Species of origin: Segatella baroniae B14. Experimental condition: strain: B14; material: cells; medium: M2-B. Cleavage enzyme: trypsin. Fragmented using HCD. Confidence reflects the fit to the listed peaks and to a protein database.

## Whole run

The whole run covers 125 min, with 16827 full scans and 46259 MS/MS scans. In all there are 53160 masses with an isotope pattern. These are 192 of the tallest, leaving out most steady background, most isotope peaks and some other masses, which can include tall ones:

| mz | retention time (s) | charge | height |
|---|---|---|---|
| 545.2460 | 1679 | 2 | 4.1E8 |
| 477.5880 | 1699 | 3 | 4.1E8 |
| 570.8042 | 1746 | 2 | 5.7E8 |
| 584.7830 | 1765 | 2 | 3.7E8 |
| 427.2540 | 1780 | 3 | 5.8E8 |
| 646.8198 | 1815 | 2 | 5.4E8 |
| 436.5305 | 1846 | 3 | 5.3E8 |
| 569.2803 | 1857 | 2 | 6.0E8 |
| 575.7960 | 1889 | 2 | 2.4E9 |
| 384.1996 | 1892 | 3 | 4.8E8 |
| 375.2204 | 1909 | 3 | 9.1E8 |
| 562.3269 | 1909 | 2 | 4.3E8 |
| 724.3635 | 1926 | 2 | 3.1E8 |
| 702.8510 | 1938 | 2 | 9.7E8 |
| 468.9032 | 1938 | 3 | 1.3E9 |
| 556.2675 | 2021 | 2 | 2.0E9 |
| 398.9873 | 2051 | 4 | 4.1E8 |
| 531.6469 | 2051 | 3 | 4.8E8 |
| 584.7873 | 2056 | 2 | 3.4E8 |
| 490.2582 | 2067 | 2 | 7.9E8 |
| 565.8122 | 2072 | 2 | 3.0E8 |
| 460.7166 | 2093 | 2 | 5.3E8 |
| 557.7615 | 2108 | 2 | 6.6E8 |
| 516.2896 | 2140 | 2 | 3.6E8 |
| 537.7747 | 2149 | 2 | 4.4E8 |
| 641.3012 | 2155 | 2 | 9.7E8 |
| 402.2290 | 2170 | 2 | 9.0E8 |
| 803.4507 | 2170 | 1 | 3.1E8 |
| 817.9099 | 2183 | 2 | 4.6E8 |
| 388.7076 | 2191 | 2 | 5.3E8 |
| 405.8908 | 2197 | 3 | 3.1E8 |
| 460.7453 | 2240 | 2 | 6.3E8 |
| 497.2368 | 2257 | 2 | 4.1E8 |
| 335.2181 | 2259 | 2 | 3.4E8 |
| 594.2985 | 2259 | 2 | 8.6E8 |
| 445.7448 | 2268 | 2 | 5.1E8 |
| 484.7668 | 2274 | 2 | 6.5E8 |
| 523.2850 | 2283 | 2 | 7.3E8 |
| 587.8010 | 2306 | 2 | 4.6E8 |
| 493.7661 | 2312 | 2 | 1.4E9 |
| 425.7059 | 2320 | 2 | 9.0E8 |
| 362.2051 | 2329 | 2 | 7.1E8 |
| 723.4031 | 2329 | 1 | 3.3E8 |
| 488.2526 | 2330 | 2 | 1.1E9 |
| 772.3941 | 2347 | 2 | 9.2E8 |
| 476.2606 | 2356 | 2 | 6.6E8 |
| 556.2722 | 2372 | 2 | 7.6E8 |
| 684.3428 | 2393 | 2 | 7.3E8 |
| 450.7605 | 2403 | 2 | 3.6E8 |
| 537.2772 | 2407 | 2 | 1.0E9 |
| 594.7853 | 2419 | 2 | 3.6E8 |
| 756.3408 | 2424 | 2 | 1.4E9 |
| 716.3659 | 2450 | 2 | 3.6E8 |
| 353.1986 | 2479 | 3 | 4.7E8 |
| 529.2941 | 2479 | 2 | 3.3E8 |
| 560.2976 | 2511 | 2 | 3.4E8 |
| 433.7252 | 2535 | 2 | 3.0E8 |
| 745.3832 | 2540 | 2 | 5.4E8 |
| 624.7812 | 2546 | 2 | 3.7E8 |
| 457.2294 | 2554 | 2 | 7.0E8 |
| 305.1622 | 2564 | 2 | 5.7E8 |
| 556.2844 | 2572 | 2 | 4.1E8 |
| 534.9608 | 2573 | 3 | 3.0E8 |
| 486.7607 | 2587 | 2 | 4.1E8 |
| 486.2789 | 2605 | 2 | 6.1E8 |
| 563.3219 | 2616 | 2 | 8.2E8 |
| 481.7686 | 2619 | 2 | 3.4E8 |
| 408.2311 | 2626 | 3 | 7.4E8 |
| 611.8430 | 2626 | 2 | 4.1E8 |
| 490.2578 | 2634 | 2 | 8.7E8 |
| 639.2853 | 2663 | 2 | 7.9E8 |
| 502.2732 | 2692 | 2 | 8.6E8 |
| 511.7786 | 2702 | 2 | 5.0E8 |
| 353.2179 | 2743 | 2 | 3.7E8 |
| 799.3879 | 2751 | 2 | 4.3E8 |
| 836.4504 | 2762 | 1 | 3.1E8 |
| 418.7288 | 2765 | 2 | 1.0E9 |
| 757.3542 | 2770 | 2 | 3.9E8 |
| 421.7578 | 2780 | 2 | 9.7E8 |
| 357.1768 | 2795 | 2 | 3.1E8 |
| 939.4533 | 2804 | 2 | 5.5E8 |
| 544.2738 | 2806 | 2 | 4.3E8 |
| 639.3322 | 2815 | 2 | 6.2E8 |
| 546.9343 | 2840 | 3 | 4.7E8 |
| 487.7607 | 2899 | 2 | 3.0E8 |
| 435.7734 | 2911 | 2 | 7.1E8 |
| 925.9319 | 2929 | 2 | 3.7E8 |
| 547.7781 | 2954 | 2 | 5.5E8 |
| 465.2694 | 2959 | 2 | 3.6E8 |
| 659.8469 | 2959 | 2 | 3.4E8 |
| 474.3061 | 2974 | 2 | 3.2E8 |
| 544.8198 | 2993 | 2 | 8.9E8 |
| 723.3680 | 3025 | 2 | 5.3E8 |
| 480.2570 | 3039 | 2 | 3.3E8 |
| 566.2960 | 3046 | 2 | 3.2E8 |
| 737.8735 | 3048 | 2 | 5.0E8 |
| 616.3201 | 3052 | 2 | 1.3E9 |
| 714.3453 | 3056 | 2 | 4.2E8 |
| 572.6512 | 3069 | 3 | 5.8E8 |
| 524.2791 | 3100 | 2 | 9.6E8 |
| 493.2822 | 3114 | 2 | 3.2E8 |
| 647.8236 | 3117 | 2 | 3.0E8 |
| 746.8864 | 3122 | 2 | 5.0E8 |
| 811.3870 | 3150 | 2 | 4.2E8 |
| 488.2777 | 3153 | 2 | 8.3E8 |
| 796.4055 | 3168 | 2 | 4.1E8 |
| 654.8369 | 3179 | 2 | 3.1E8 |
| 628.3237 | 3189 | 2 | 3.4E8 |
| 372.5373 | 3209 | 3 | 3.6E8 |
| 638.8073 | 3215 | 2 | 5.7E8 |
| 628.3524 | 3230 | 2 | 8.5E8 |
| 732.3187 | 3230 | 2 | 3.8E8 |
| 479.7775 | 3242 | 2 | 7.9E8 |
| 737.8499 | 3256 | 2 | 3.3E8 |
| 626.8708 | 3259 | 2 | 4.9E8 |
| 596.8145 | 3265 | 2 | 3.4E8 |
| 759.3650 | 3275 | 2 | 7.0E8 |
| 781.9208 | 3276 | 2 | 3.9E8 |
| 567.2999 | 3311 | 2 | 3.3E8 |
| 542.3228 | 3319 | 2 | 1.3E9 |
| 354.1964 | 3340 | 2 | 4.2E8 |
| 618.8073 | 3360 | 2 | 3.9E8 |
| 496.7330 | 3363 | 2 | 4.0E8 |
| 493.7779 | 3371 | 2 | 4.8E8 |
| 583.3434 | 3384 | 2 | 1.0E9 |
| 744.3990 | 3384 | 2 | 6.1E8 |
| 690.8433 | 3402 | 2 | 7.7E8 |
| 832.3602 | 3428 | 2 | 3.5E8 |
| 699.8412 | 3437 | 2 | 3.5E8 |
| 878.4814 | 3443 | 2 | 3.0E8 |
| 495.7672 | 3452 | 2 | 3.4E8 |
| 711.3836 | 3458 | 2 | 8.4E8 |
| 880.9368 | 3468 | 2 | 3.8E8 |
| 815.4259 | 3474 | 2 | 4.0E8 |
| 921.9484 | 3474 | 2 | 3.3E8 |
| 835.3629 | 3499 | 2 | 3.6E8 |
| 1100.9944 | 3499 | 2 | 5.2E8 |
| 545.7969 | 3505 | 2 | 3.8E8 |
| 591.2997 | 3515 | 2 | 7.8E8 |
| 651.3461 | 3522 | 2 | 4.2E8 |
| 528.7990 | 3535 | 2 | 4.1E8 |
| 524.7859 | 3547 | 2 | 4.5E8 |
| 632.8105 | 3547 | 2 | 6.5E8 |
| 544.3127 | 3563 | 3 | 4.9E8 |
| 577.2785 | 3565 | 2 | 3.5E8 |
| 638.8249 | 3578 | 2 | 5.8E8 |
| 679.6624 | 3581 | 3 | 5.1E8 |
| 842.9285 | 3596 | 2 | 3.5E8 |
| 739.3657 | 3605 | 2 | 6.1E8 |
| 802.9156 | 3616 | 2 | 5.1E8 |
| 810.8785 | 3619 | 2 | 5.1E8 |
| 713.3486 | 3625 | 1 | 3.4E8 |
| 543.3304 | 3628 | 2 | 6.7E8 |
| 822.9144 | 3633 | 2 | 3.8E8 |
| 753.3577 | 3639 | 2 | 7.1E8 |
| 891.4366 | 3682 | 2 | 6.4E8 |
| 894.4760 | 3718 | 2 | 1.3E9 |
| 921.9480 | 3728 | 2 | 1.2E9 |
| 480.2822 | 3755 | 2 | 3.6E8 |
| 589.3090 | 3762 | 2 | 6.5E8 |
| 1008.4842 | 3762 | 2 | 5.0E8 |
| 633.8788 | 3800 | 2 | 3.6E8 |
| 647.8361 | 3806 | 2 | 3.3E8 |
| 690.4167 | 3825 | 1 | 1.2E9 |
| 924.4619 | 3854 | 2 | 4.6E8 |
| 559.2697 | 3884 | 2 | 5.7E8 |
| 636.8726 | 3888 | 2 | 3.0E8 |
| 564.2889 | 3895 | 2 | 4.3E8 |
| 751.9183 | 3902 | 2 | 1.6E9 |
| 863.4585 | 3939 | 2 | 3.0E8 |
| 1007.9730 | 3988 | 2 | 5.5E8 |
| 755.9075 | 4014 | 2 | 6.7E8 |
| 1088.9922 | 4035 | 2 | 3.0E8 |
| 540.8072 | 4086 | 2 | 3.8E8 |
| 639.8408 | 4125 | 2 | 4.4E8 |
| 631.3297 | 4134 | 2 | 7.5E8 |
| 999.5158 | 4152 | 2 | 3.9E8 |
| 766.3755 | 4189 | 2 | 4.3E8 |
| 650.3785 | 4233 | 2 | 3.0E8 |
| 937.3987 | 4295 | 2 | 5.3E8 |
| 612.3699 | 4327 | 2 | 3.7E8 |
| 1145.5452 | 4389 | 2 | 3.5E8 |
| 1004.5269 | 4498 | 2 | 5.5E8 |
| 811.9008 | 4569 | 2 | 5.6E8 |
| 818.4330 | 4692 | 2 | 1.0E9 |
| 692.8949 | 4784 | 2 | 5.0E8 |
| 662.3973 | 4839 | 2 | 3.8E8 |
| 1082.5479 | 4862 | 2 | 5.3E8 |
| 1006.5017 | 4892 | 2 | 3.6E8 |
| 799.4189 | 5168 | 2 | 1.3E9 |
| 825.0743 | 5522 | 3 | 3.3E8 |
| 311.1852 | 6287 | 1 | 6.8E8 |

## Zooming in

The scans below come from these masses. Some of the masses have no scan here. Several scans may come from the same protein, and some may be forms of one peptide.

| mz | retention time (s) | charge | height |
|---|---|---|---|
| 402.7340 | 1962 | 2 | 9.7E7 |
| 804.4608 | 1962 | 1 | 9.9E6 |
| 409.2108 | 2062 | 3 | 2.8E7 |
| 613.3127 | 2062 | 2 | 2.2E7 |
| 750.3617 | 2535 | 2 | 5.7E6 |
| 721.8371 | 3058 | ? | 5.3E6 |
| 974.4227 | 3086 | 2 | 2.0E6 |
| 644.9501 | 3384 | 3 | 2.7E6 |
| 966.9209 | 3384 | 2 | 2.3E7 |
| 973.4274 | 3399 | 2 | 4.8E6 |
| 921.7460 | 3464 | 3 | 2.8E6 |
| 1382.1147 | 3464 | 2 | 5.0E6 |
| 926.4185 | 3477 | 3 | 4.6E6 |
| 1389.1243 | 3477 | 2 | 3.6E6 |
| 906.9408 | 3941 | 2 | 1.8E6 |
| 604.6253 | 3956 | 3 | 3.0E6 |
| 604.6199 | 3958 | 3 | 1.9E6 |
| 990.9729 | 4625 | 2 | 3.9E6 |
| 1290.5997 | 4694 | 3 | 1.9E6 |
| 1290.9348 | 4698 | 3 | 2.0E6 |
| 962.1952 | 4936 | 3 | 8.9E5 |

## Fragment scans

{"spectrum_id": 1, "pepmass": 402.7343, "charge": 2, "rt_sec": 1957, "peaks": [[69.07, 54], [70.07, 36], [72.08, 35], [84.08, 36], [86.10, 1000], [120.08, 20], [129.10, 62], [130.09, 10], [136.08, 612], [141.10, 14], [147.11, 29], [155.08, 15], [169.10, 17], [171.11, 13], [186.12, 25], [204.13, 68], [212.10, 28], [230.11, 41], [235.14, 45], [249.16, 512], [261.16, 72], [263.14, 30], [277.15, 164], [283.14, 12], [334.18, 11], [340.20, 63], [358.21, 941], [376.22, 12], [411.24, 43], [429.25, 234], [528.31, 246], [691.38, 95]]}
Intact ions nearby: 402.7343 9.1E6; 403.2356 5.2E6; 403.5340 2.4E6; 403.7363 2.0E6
Ions assigned:
mz,ion
147.11,y1
204.13,y2
261.16,y3
358.21,y4
429.25,y5
528.31,y6
691.38,y7
277.15,b2
376.22,b3
129.10,y1-18
130.09,y1-17
186.12,y2-18
340.20,y4-18
249.16,a2
141.10,internal-AP-28
155.08,internal-PG
169.10,internal-AP
171.11,internal-VA
212.10,internal-PGG
235.14,internal-YV-28
263.14,internal-YV
283.14,internal-APGG
334.18,internal-YVA
70.07,P immonium
72.08,V immonium
84.08,K-17 immonium
86.10,L/I immonium
136.08,Y immonium
Call: IYVAPGGK
P(correct): 99%
Protein: Putative outer membrane protein (PBR_0630, D8DZM3, Segatella baroniae)

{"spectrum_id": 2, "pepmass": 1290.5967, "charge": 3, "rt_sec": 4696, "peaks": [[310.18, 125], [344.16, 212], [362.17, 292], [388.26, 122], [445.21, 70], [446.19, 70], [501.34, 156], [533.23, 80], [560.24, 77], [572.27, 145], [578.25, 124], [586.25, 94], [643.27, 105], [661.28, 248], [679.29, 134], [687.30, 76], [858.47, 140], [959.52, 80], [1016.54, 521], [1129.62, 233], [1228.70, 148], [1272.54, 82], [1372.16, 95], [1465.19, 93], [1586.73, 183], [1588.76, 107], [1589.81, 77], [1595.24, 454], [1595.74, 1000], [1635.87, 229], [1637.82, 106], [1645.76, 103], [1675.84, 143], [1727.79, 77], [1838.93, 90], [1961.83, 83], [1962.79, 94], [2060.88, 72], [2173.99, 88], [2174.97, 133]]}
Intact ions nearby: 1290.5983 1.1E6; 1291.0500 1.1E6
Ions assigned:
mz,ion
388.26,y3
501.34,y4
858.47,y8
959.52,y9
1016.54,y10
1129.62,y11
1228.70,y12
1675.84,y17
1838.93,y18
1372.16,y26^2+
1465.19,y27^2+
1595.24,y29^2+
1645.76,y30^2+
578.25,b5
679.29,b6
1586.73,y29-17^2+
560.24,b5-18
661.28,b6-18
2174.97,b18-18
344.16,internal-TPY-18
362.17,internal-TPY
1595.74,y29^2+ isotope
Call: TDTPYTPYWNFTSGFNHYSGSTDVIGTGNADIIQK isolated at M+2
P(correct): 90%
Protein: Putative outer membrane protein (PBR_0630, D8DZM3, Segatella baroniae)

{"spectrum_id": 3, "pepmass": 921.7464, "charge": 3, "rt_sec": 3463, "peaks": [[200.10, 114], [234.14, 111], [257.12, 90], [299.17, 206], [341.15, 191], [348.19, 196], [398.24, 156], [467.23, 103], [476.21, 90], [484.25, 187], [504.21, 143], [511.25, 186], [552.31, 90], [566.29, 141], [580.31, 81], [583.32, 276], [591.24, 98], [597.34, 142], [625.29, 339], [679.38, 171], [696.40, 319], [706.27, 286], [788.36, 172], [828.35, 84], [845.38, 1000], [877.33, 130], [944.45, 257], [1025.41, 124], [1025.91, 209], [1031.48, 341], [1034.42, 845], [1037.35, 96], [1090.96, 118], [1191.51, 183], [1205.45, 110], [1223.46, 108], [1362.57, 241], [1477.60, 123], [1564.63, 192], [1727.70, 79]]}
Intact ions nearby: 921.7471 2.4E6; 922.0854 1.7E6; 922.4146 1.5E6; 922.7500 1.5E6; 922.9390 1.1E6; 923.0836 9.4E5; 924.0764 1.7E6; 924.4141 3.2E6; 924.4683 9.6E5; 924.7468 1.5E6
Ions assigned:
mz,ion
234.14,y2
348.19,y3
511.25,y4
625.29,y5
788.36,y6
845.38,y7
944.45,y8
1031.48,y9
1191.51,y10
1362.57,y12
1477.60,y13
1564.63,y14
1727.70,y15
1034.42,y19^2+
1090.96,y20^2+
257.12,b3
484.25,b5
583.32,b6
696.40,b7
828.35,y7-17
1025.41,y19-18^2+
1025.91,y19-17^2+
467.23,b5-17
566.29,b6-17
679.38,b7-17
200.10,internal-QA
299.17,internal-AQV
341.15,internal-PGGE
398.24,internal-AQVV
504.21,internal-PGGEY
591.24,internal-PGGEYS
Call: GQAQVVIPGGEYSDGNC[Carbamidomethyl]SVGYNYNSK
P(correct): 99%
Protein: Putative outer membrane protein (PBR_0630, D8DZM3, Segatella baroniae)

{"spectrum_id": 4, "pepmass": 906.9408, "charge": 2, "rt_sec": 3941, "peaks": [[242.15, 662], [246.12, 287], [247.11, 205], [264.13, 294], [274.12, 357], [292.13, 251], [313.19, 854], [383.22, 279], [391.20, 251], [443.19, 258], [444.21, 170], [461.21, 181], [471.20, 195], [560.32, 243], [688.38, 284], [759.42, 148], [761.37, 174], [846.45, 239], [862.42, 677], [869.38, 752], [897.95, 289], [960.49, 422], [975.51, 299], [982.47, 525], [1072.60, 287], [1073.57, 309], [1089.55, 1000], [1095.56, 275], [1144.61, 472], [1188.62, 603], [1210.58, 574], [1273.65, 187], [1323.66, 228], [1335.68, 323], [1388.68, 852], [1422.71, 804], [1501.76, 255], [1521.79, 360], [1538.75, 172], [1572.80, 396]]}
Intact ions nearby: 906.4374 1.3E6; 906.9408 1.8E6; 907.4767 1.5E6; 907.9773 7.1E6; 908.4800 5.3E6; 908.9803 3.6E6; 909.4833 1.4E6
Ions assigned:
mz,ion
383.22,y3
869.38,y8
982.47,y9
1095.56,y10
1210.58,y11
1323.66,y12
1538.75,y15
274.12,b2
761.37,y15-17^2+
471.20,b5-18
246.12,a2
242.15,internal-GAI
Call: SWSGAIDILGQEGDHAR isolated at M+1
P(correct): 90%
Protein: Putative outer membrane protein (PBR_0630, D8DZM3, Segatella baroniae)

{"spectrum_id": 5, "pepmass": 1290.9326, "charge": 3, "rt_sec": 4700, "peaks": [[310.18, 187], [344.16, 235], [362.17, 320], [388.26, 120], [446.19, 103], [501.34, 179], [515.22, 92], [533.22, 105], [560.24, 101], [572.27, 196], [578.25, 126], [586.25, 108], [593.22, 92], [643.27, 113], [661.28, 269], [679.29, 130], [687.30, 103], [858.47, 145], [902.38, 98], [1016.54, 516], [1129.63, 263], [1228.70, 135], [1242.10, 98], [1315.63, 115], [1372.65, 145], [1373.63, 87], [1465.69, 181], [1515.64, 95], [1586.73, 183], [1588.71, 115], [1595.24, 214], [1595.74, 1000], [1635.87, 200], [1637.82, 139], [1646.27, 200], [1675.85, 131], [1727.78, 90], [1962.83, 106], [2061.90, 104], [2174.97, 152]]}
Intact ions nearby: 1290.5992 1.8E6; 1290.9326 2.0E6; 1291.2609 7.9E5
Ions assigned:
mz,ion
388.26,y3
501.34,y4
858.47,y8
1016.54,y10
1129.63,y11
1228.70,y12
1675.85,y17
1242.10,y24^2+
1315.63,y25^2+
1372.65,y26^2+
1465.69,y27^2+
1595.74,y29^2+
1646.27,y30^2+
1727.78,y31^2+
578.25,b5
679.29,b6
1586.73,y29-18^2+
560.24,b5-18
661.28,b6-18
344.16,internal-TPY-18
362.17,internal-TPY
Call: TDTPYTPYWNFTSGFN[Deamidated]HYSGSTDVIGTGNADIIQK isolated at M+2
P(correct): 85%
Other candidates: anything else 15%
Protein: Putative outer membrane protein (PBR_0630, D8DZM3, Segatella baroniae)

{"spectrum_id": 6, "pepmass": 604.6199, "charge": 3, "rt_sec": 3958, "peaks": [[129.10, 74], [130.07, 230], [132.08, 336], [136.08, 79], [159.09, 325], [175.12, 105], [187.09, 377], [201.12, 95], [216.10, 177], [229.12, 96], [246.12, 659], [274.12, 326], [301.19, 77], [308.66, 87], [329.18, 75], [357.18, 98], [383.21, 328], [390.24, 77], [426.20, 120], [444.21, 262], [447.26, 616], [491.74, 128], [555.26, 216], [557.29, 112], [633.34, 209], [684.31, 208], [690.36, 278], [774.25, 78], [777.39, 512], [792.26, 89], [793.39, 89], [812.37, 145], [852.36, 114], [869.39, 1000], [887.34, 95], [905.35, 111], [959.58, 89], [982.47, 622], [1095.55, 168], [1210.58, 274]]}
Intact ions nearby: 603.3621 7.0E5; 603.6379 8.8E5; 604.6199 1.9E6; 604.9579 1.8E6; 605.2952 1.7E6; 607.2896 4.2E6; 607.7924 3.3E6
Ions assigned:
mz,ion
175.12,y1
383.21,y3
555.26,y5
684.31,y6
812.37,y7
869.39,y8
982.47,y9
491.74,y9^2+
1095.55,y10
1210.58,y11
274.12,b2
852.36,y8-17
426.20,y8-18^2+
246.12,a2
201.12,internal-ID-28
216.10,internal-SGA
229.12,internal-ID
329.18,internal-SGAI
357.18,internal-GAID
159.09,W immonium
Call: SWSGAIDILGQEGDHAR
P(correct): 90%
Protein: Putative outer membrane protein (PBR_0630, D8DZM3, Segatella baroniae)

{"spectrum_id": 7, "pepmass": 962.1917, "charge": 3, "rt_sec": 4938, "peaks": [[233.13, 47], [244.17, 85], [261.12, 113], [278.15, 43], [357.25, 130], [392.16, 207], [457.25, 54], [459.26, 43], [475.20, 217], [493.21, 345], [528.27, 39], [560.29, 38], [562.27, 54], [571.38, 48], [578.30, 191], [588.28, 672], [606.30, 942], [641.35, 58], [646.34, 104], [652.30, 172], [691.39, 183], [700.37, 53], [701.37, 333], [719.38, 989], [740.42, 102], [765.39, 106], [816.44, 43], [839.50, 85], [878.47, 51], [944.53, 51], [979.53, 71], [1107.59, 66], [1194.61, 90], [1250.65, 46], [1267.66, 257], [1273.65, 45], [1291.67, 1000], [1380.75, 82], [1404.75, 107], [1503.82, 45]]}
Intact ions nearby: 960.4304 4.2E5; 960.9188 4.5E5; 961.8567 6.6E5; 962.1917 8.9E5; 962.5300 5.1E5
Ions assigned:
mz,ion
652.30,y6
765.39,y7
878.47,y8
979.53,y9
1107.59,y11
1194.61,y12
1291.67,y13
646.34,y13^2+
1404.75,y14
1503.82,y15
641.35,b7
740.42,b8
839.50,b9
1267.66,b14
1380.75,b15
1273.65,y13-18
Call: LGSNGVIVVANGGEIVIPSGATLLGYGEAR isolated at M+1
P(correct): 90%
Protein: Putative outer membrane protein (PBR_0630, D8DZM3, Segatella baroniae)

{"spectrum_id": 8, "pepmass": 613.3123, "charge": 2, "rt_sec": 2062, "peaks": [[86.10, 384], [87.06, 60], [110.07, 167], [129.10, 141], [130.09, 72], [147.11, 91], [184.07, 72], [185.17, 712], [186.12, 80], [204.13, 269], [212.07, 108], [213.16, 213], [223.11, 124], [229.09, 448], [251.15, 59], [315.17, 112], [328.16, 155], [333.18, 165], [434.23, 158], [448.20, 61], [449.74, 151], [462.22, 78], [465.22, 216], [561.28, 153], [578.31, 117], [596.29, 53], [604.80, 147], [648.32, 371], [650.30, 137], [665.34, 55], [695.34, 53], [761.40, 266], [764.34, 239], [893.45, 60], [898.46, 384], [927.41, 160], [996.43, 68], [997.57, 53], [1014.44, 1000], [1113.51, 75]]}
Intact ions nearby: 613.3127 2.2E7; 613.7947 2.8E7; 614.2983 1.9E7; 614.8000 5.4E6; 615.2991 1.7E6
Ions assigned:
mz,ion
147.11,y1
204.13,y2
333.18,y3
462.22,y4
561.28,y5
648.32,y6
761.40,y7
898.46,y8
449.74,y8^2+
229.09,b2
328.16,b3
465.22,b4
578.31,b5
665.34,b6
893.45,b8
129.10,y1-18
130.09,y1-17
186.12,y2-18
315.17,y3-18
212.07,b2-17
448.20,b4-17
87.06,a1
604.80,p-17^2+
251.15,internal-HI
86.10,L/I immonium
110.07,H immonium
Call: NNVHISVEEGK
P(correct): 99%
Protein: Putative outer membrane protein (PBR_0630, D8DZM3, Segatella baroniae)
Another precursor seems to contribute: LVSYNSETGEK (2+, m/z 613.80): b2 213.16, y4 434.23, y6 650.30, y7 764.34, y8 927.41, y9 1014.44, y10 1113.51

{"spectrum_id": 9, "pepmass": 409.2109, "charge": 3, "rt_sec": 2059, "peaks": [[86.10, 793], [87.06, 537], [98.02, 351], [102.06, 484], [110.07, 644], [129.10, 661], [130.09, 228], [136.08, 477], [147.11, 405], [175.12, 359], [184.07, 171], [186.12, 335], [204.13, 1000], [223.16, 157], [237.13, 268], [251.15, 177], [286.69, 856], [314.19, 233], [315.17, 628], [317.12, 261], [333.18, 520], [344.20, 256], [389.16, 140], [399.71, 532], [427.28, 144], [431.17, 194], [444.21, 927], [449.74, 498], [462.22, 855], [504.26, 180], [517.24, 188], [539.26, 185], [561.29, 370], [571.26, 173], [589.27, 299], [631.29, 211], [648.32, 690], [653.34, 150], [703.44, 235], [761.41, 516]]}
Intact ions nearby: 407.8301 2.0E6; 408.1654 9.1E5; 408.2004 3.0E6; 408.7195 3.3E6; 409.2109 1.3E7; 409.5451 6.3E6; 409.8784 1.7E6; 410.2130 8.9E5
Same neutral mass as scan 8, in a different charge state and at about the same time. Recurring here: that scan's y1, y2, y3, y4, y5, y6, y7 and y8^2+.
Ions assigned:
mz,ion
147.11,y1
204.13,y2
333.18,y3
462.22,y4
561.29,y5
648.32,y6
761.41,y7
449.74,y8^2+
129.10,y1-18
130.09,y1-17
186.12,y2-18
315.17,y3-18
444.21,y4-18
87.06,a1
223.16,internal-HI-28
237.13,internal-VH
251.15,internal-HI
86.10,L/I immonium
102.06,E immonium
110.07,H immonium
Call: NNVHISVEEGK
P(correct): 99%
Protein: Putative outer membrane protein (PBR_0630, D8DZM3, Segatella baroniae)

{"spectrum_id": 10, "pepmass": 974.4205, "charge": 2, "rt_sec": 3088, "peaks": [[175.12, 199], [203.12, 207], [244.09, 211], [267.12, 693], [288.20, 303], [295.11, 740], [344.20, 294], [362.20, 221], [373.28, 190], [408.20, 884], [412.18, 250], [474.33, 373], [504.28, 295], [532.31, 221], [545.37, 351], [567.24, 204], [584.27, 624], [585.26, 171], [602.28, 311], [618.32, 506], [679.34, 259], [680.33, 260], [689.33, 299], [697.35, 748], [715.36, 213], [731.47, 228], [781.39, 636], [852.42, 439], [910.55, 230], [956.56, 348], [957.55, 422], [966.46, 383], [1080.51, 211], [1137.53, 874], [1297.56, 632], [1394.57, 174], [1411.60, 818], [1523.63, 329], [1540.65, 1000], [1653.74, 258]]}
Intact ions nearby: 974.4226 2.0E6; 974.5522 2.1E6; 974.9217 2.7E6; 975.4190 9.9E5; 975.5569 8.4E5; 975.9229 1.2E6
Ions assigned:
mz,ion
175.12,y1
288.20,y2
504.28,y4
618.32,y5
781.39,y6
852.42,y7
966.46,y8
1080.51,y9
1137.53,y10
1297.56,y11
1411.60,y12
1540.65,y13
1653.74,y14
295.11,b2
408.20,b3
1394.57,y12-17
1523.63,y13-17
344.20,b3-64
267.12,a2
244.09,internal-EN
Call: M[Oxidation]FIENC[Carbamidomethyl]GNNAYNSEIR
P(correct): 99%
Protein: Putative outer membrane protein (PBR_0630, D8DZM3, Segatella baroniae)

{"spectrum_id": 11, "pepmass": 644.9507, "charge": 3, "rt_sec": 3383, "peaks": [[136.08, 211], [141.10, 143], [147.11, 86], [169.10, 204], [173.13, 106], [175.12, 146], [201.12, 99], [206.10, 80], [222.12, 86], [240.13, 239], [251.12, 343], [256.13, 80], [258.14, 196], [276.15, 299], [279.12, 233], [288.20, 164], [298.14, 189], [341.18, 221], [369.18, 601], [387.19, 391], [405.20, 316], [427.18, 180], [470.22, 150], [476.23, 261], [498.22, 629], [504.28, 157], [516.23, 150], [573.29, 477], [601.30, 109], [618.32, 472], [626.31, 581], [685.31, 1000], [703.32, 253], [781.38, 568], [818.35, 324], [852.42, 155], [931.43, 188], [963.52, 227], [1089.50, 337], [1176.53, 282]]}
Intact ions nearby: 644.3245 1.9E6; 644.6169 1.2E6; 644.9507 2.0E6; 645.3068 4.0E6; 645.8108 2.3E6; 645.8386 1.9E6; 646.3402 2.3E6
Ions assigned:
mz,ion
175.12,y1
288.20,y2
504.28,y4
618.32,y5
781.38,y6
852.42,y7
279.12,b2
601.30,y5-17
251.12,a2
136.08,Y immonium
Call: MFIENC[Carbamidomethyl]GNNAYNSEIR isolated at M+1
P(correct): 85%
Other candidates: anything else 15%
Protein: Putative outer membrane protein (PBR_0630, D8DZM3, Segatella baroniae)

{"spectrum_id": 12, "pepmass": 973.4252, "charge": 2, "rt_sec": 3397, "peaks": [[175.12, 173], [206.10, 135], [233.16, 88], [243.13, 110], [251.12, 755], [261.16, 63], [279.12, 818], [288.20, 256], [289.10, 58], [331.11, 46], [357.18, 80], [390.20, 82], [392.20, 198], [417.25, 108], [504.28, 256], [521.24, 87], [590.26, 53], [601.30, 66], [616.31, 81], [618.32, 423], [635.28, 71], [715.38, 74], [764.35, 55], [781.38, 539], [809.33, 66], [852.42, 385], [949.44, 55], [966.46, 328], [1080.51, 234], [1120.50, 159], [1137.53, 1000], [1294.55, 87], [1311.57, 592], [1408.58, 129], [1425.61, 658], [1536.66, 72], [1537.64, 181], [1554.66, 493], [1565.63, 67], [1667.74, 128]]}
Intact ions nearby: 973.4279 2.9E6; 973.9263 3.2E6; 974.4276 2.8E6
Relative to scan 10, this peptide measures about 1.99 Da lighter. The peaks in common include that scan's y2, y4, y5, y6, y7, y8, y9 and y10.
Ions assigned:
mz,ion
175.12,y1
288.20,y2
417.25,y3
504.28,y4
618.32,y5
781.38,y6
852.42,y7
966.46,y8
1080.51,y9
1137.53,y10
1311.57,y11
1425.61,y12
1554.66,y13
1667.74,y14
279.12,b2
392.20,b3
521.24,b4
635.28,b5
809.33,b6
601.30,y5-17
764.35,y6-17
949.44,y8-17
1120.50,y10-17
1294.55,y11-17
1408.58,y12-17
1536.66,y13-18
1537.64,y13-17
251.12,a2
233.16,internal-FI-28
243.13,internal-IE
261.16,internal-FI
289.10,internal-NC[Propionamide]
357.18,internal-IEN
390.20,internal-FIE
Call: MFIENC[Propionamide]GNNAYNSEIR
P(correct): 90%
Protein: Putative outer membrane protein (PBR_0630, D8DZM3, Segatella baroniae)

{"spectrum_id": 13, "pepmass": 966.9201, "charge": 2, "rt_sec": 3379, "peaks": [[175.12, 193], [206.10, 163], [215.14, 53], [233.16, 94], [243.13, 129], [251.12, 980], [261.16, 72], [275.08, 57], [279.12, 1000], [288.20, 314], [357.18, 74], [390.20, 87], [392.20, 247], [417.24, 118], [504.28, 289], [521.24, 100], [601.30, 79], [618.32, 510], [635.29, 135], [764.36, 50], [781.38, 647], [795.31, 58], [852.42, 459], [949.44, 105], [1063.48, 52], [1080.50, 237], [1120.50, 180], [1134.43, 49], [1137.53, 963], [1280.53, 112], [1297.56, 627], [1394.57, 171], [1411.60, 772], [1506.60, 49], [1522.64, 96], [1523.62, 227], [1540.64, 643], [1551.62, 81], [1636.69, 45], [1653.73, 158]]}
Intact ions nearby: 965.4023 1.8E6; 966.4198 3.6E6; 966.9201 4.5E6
Ions assigned:
mz,ion
175.12,y1
288.20,y2
417.24,y3
504.28,y4
618.32,y5
781.38,y6
852.42,y7
1080.50,y9
1137.53,y10
1297.56,y11
1411.60,y12
1540.64,y13
1653.73,y14
279.12,b2
392.20,b3
521.24,b4
635.29,b5
795.31,b6
601.30,y5-17
764.36,y6-17
949.44,y8-17
1063.48,y9-17
1120.50,y10-17
1280.53,y11-17
1394.57,y12-17
1522.64,y13-18
1523.62,y13-17
1636.69,y14-17
1134.43,b10-17
251.12,a2
215.14,internal-IE-28
233.16,internal-FI-28
243.13,internal-IE
261.16,internal-FI
275.08,internal-NC[Carbamidomethyl]
357.18,internal-IEN
390.20,internal-FIE
Call: MFIENC[Carbamidomethyl]GNNAYNSEIR isolated at M+1
P(correct): 99%
Protein: Putative outer membrane protein (PBR_0630, D8DZM3, Segatella baroniae)

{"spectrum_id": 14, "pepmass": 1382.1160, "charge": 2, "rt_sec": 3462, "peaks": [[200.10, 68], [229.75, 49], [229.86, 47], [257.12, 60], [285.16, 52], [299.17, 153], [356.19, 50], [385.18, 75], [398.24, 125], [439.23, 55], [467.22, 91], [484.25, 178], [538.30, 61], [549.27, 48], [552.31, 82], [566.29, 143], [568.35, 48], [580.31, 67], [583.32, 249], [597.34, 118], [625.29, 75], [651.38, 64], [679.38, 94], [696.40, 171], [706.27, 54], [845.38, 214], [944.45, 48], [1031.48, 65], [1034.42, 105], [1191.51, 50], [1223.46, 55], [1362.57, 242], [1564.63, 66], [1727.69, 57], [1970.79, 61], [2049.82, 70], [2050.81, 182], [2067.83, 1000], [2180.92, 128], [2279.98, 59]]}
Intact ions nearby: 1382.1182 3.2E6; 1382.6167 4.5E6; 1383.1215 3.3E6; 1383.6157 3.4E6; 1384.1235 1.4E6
The same neutral mass as scan 3, at another charge and at about the same time. Shared peaks include that scan's y7, y8, y9, y10, y12, y14, y15 and y19^2+.
Ions assigned:
mz,ion
625.29,y5
845.38,y7
944.45,y8
1031.48,y9
1191.51,y10
1362.57,y12
1564.63,y14
1727.69,y15
1970.79,y18
2067.83,y19
1034.42,y19^2+
2180.92,y20
2279.98,y21
257.12,b3
385.18,b4
484.25,b5
583.32,b6
696.40,b7
2049.82,y19-18
2050.81,y19-17
467.22,b5-17
566.29,b6-17
679.38,b7-17
200.10,internal-QA
299.17,internal-AQV
398.24,internal-AQVV
Call: GQAQVVIPGGEYSDGNC[Carbamidomethyl]SVGYNYNSK
P(correct): 99%
Protein: Putative outer membrane protein (PBR_0630, D8DZM3, Segatella baroniae)

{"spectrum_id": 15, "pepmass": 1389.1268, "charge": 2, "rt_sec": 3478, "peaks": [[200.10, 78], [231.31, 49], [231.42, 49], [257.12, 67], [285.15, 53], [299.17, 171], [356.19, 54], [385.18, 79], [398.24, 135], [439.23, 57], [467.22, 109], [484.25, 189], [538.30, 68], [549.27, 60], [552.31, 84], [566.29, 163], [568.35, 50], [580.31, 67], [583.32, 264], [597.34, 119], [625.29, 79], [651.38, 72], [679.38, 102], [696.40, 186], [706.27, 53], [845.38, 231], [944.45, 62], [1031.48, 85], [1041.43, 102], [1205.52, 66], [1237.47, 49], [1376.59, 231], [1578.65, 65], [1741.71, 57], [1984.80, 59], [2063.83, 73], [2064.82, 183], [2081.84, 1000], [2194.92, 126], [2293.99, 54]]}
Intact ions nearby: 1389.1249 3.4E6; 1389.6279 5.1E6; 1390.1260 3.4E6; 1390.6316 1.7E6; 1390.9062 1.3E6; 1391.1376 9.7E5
Compared with scan 14, this peptide measures about 14.02 Da heavier. Recurring here: scan 14's b4, b5, b6, b7, y5, y7, y8 and y9. Moved by the same mass: that scan's y10 to 1205.52, y12 to 1376.59, y14 to 1578.65, y15 to 1741.71, y18 to 1984.80.
Ions assigned:
mz,ion
625.29,y5
845.38,y7
944.45,y8
1031.48,y9
1205.52,y10
1376.59,y12
1578.65,y14
1741.71,y15
1984.80,y18
2081.84,y19
1041.43,y19^2+
2194.92,y20
2293.99,y21
257.12,b3
385.18,b4
484.25,b5
583.32,b6
696.40,b7
2063.83,y19-18
2064.82,y19-17
467.22,b5-17
566.29,b6-17
679.38,b7-17
200.10,internal-QA
299.17,internal-AQV
398.24,internal-AQVV
Call: GQAQVVIPGGEYSDGNC[Propionamide]SVGYNYNSK
P(correct): 90%
Protein: Putative outer membrane protein (PBR_0630, D8DZM3, Segatella baroniae)

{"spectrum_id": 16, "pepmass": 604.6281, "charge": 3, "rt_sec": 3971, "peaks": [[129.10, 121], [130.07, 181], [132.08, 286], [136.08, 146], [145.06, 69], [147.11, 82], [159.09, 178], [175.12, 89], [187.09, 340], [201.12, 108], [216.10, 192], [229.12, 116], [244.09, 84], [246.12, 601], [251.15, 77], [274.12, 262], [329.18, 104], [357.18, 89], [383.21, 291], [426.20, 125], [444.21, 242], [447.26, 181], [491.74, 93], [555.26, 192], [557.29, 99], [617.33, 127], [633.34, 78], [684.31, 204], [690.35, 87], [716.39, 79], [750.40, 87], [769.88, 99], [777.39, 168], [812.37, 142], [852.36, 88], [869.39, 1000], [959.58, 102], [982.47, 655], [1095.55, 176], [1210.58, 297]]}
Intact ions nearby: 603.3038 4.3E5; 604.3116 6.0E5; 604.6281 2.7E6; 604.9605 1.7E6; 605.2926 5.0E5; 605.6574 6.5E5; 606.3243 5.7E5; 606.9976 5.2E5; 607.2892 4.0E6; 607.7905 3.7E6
The same precursor as scan 6 and at about the same time. Shared peaks include scan 6's y5, y6, y7, y8, y9, y9^2+, y10 and y11.
Ions assigned:
mz,ion
175.12,y1
383.21,y3
555.26,y5
684.31,y6
812.37,y7
869.39,y8
982.47,y9
491.74,y9^2+
1095.55,y10
1210.58,y11
769.88,y15^2+
274.12,b2
852.36,y8-17
246.12,a2
145.06,internal-SG
201.12,internal-ID-28
216.10,internal-SGA
229.12,internal-ID
329.18,internal-SGAI
357.18,internal-GAID
159.09,W immonium
Call: SWSGAIDILGQEGDHAR
P(correct): 99%
Protein: Putative outer membrane protein (PBR_0630, D8DZM3, Segatella baroniae)

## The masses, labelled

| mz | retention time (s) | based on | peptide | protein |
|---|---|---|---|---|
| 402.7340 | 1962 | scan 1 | IYVAPGGK | Putative outer membrane protein (D8DZM3) |
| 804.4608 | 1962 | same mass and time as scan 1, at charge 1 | IYVAPGGK | Putative outer membrane protein (D8DZM3) |
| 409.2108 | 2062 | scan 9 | NNVHISVEEGK | Putative outer membrane protein (D8DZM3) |
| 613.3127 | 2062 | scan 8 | NNVHISVEEGK | Putative outer membrane protein (D8DZM3) |
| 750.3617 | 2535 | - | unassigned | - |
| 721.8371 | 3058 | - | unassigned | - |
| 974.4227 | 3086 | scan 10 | M[Oxidation]FIENC[Carbamidomethyl]GNNAYNSEIR | Putative outer membrane protein (D8DZM3) |
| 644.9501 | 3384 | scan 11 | MFIENC[Carbamidomethyl]GNNAYNSEIR isolated at M+1 | Putative outer membrane protein (D8DZM3) |
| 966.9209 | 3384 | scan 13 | MFIENC[Carbamidomethyl]GNNAYNSEIR isolated at M+1 | Putative outer membrane protein (D8DZM3) |
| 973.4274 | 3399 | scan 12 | MFIENC[Propionamide]GNNAYNSEIR | Putative outer membrane protein (D8DZM3) |
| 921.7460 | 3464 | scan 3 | GQAQVVIPGGEYSDGNC[Carbamidomethyl]SVGYNYNSK | Putative outer membrane protein (D8DZM3) |
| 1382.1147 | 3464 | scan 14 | GQAQVVIPGGEYSDGNC[Carbamidomethyl]SVGYNYNSK | Putative outer membrane protein (D8DZM3) |
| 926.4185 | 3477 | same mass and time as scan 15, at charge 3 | GQAQVVIPGGEYSDGNC[Propionamide]SVGYNYNSK | Putative outer membrane protein (D8DZM3) |
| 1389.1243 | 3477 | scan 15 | GQAQVVIPGGEYSDGNC[Propionamide]SVGYNYNSK | Putative outer membrane protein (D8DZM3) |
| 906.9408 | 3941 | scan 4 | SWSGAIDILGQEGDHAR isolated at M+1 | Putative outer membrane protein (D8DZM3) |
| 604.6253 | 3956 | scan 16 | SWSGAIDILGQEGDHAR | Putative outer membrane protein (D8DZM3) |
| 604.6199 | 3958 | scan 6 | SWSGAIDILGQEGDHAR | Putative outer membrane protein (D8DZM3) |
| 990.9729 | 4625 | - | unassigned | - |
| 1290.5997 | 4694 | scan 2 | TDTPYTPYWNFTSGFNHYSGSTDVIGTGNADIIQK isolated at M+2 | Putative outer membrane protein (D8DZM3) |
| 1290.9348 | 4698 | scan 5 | TDTPYTPYWNFTSGFN[Deamidated]HYSGSTDVIGTGNADIIQK isolated at M+2 | Putative outer membrane protein (D8DZM3) |
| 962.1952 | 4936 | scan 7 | LGSNGVIVVANGGEIVIPSGATLLGYGEAR isolated at M+1 | Putative outer membrane protein (D8DZM3) |

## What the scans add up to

- Scans 1, 2, 3, 4, 5, 6, 7, 8, 9, 10, 11, 12, 13, 14, 15 and 16: 7 peptides of Putative outer membrane protein (PBR_0630, D8DZM3, Segatella baroniae). These scans cover residues 201-217, 234-271, 331-346 and 428-499 of its 691 residues.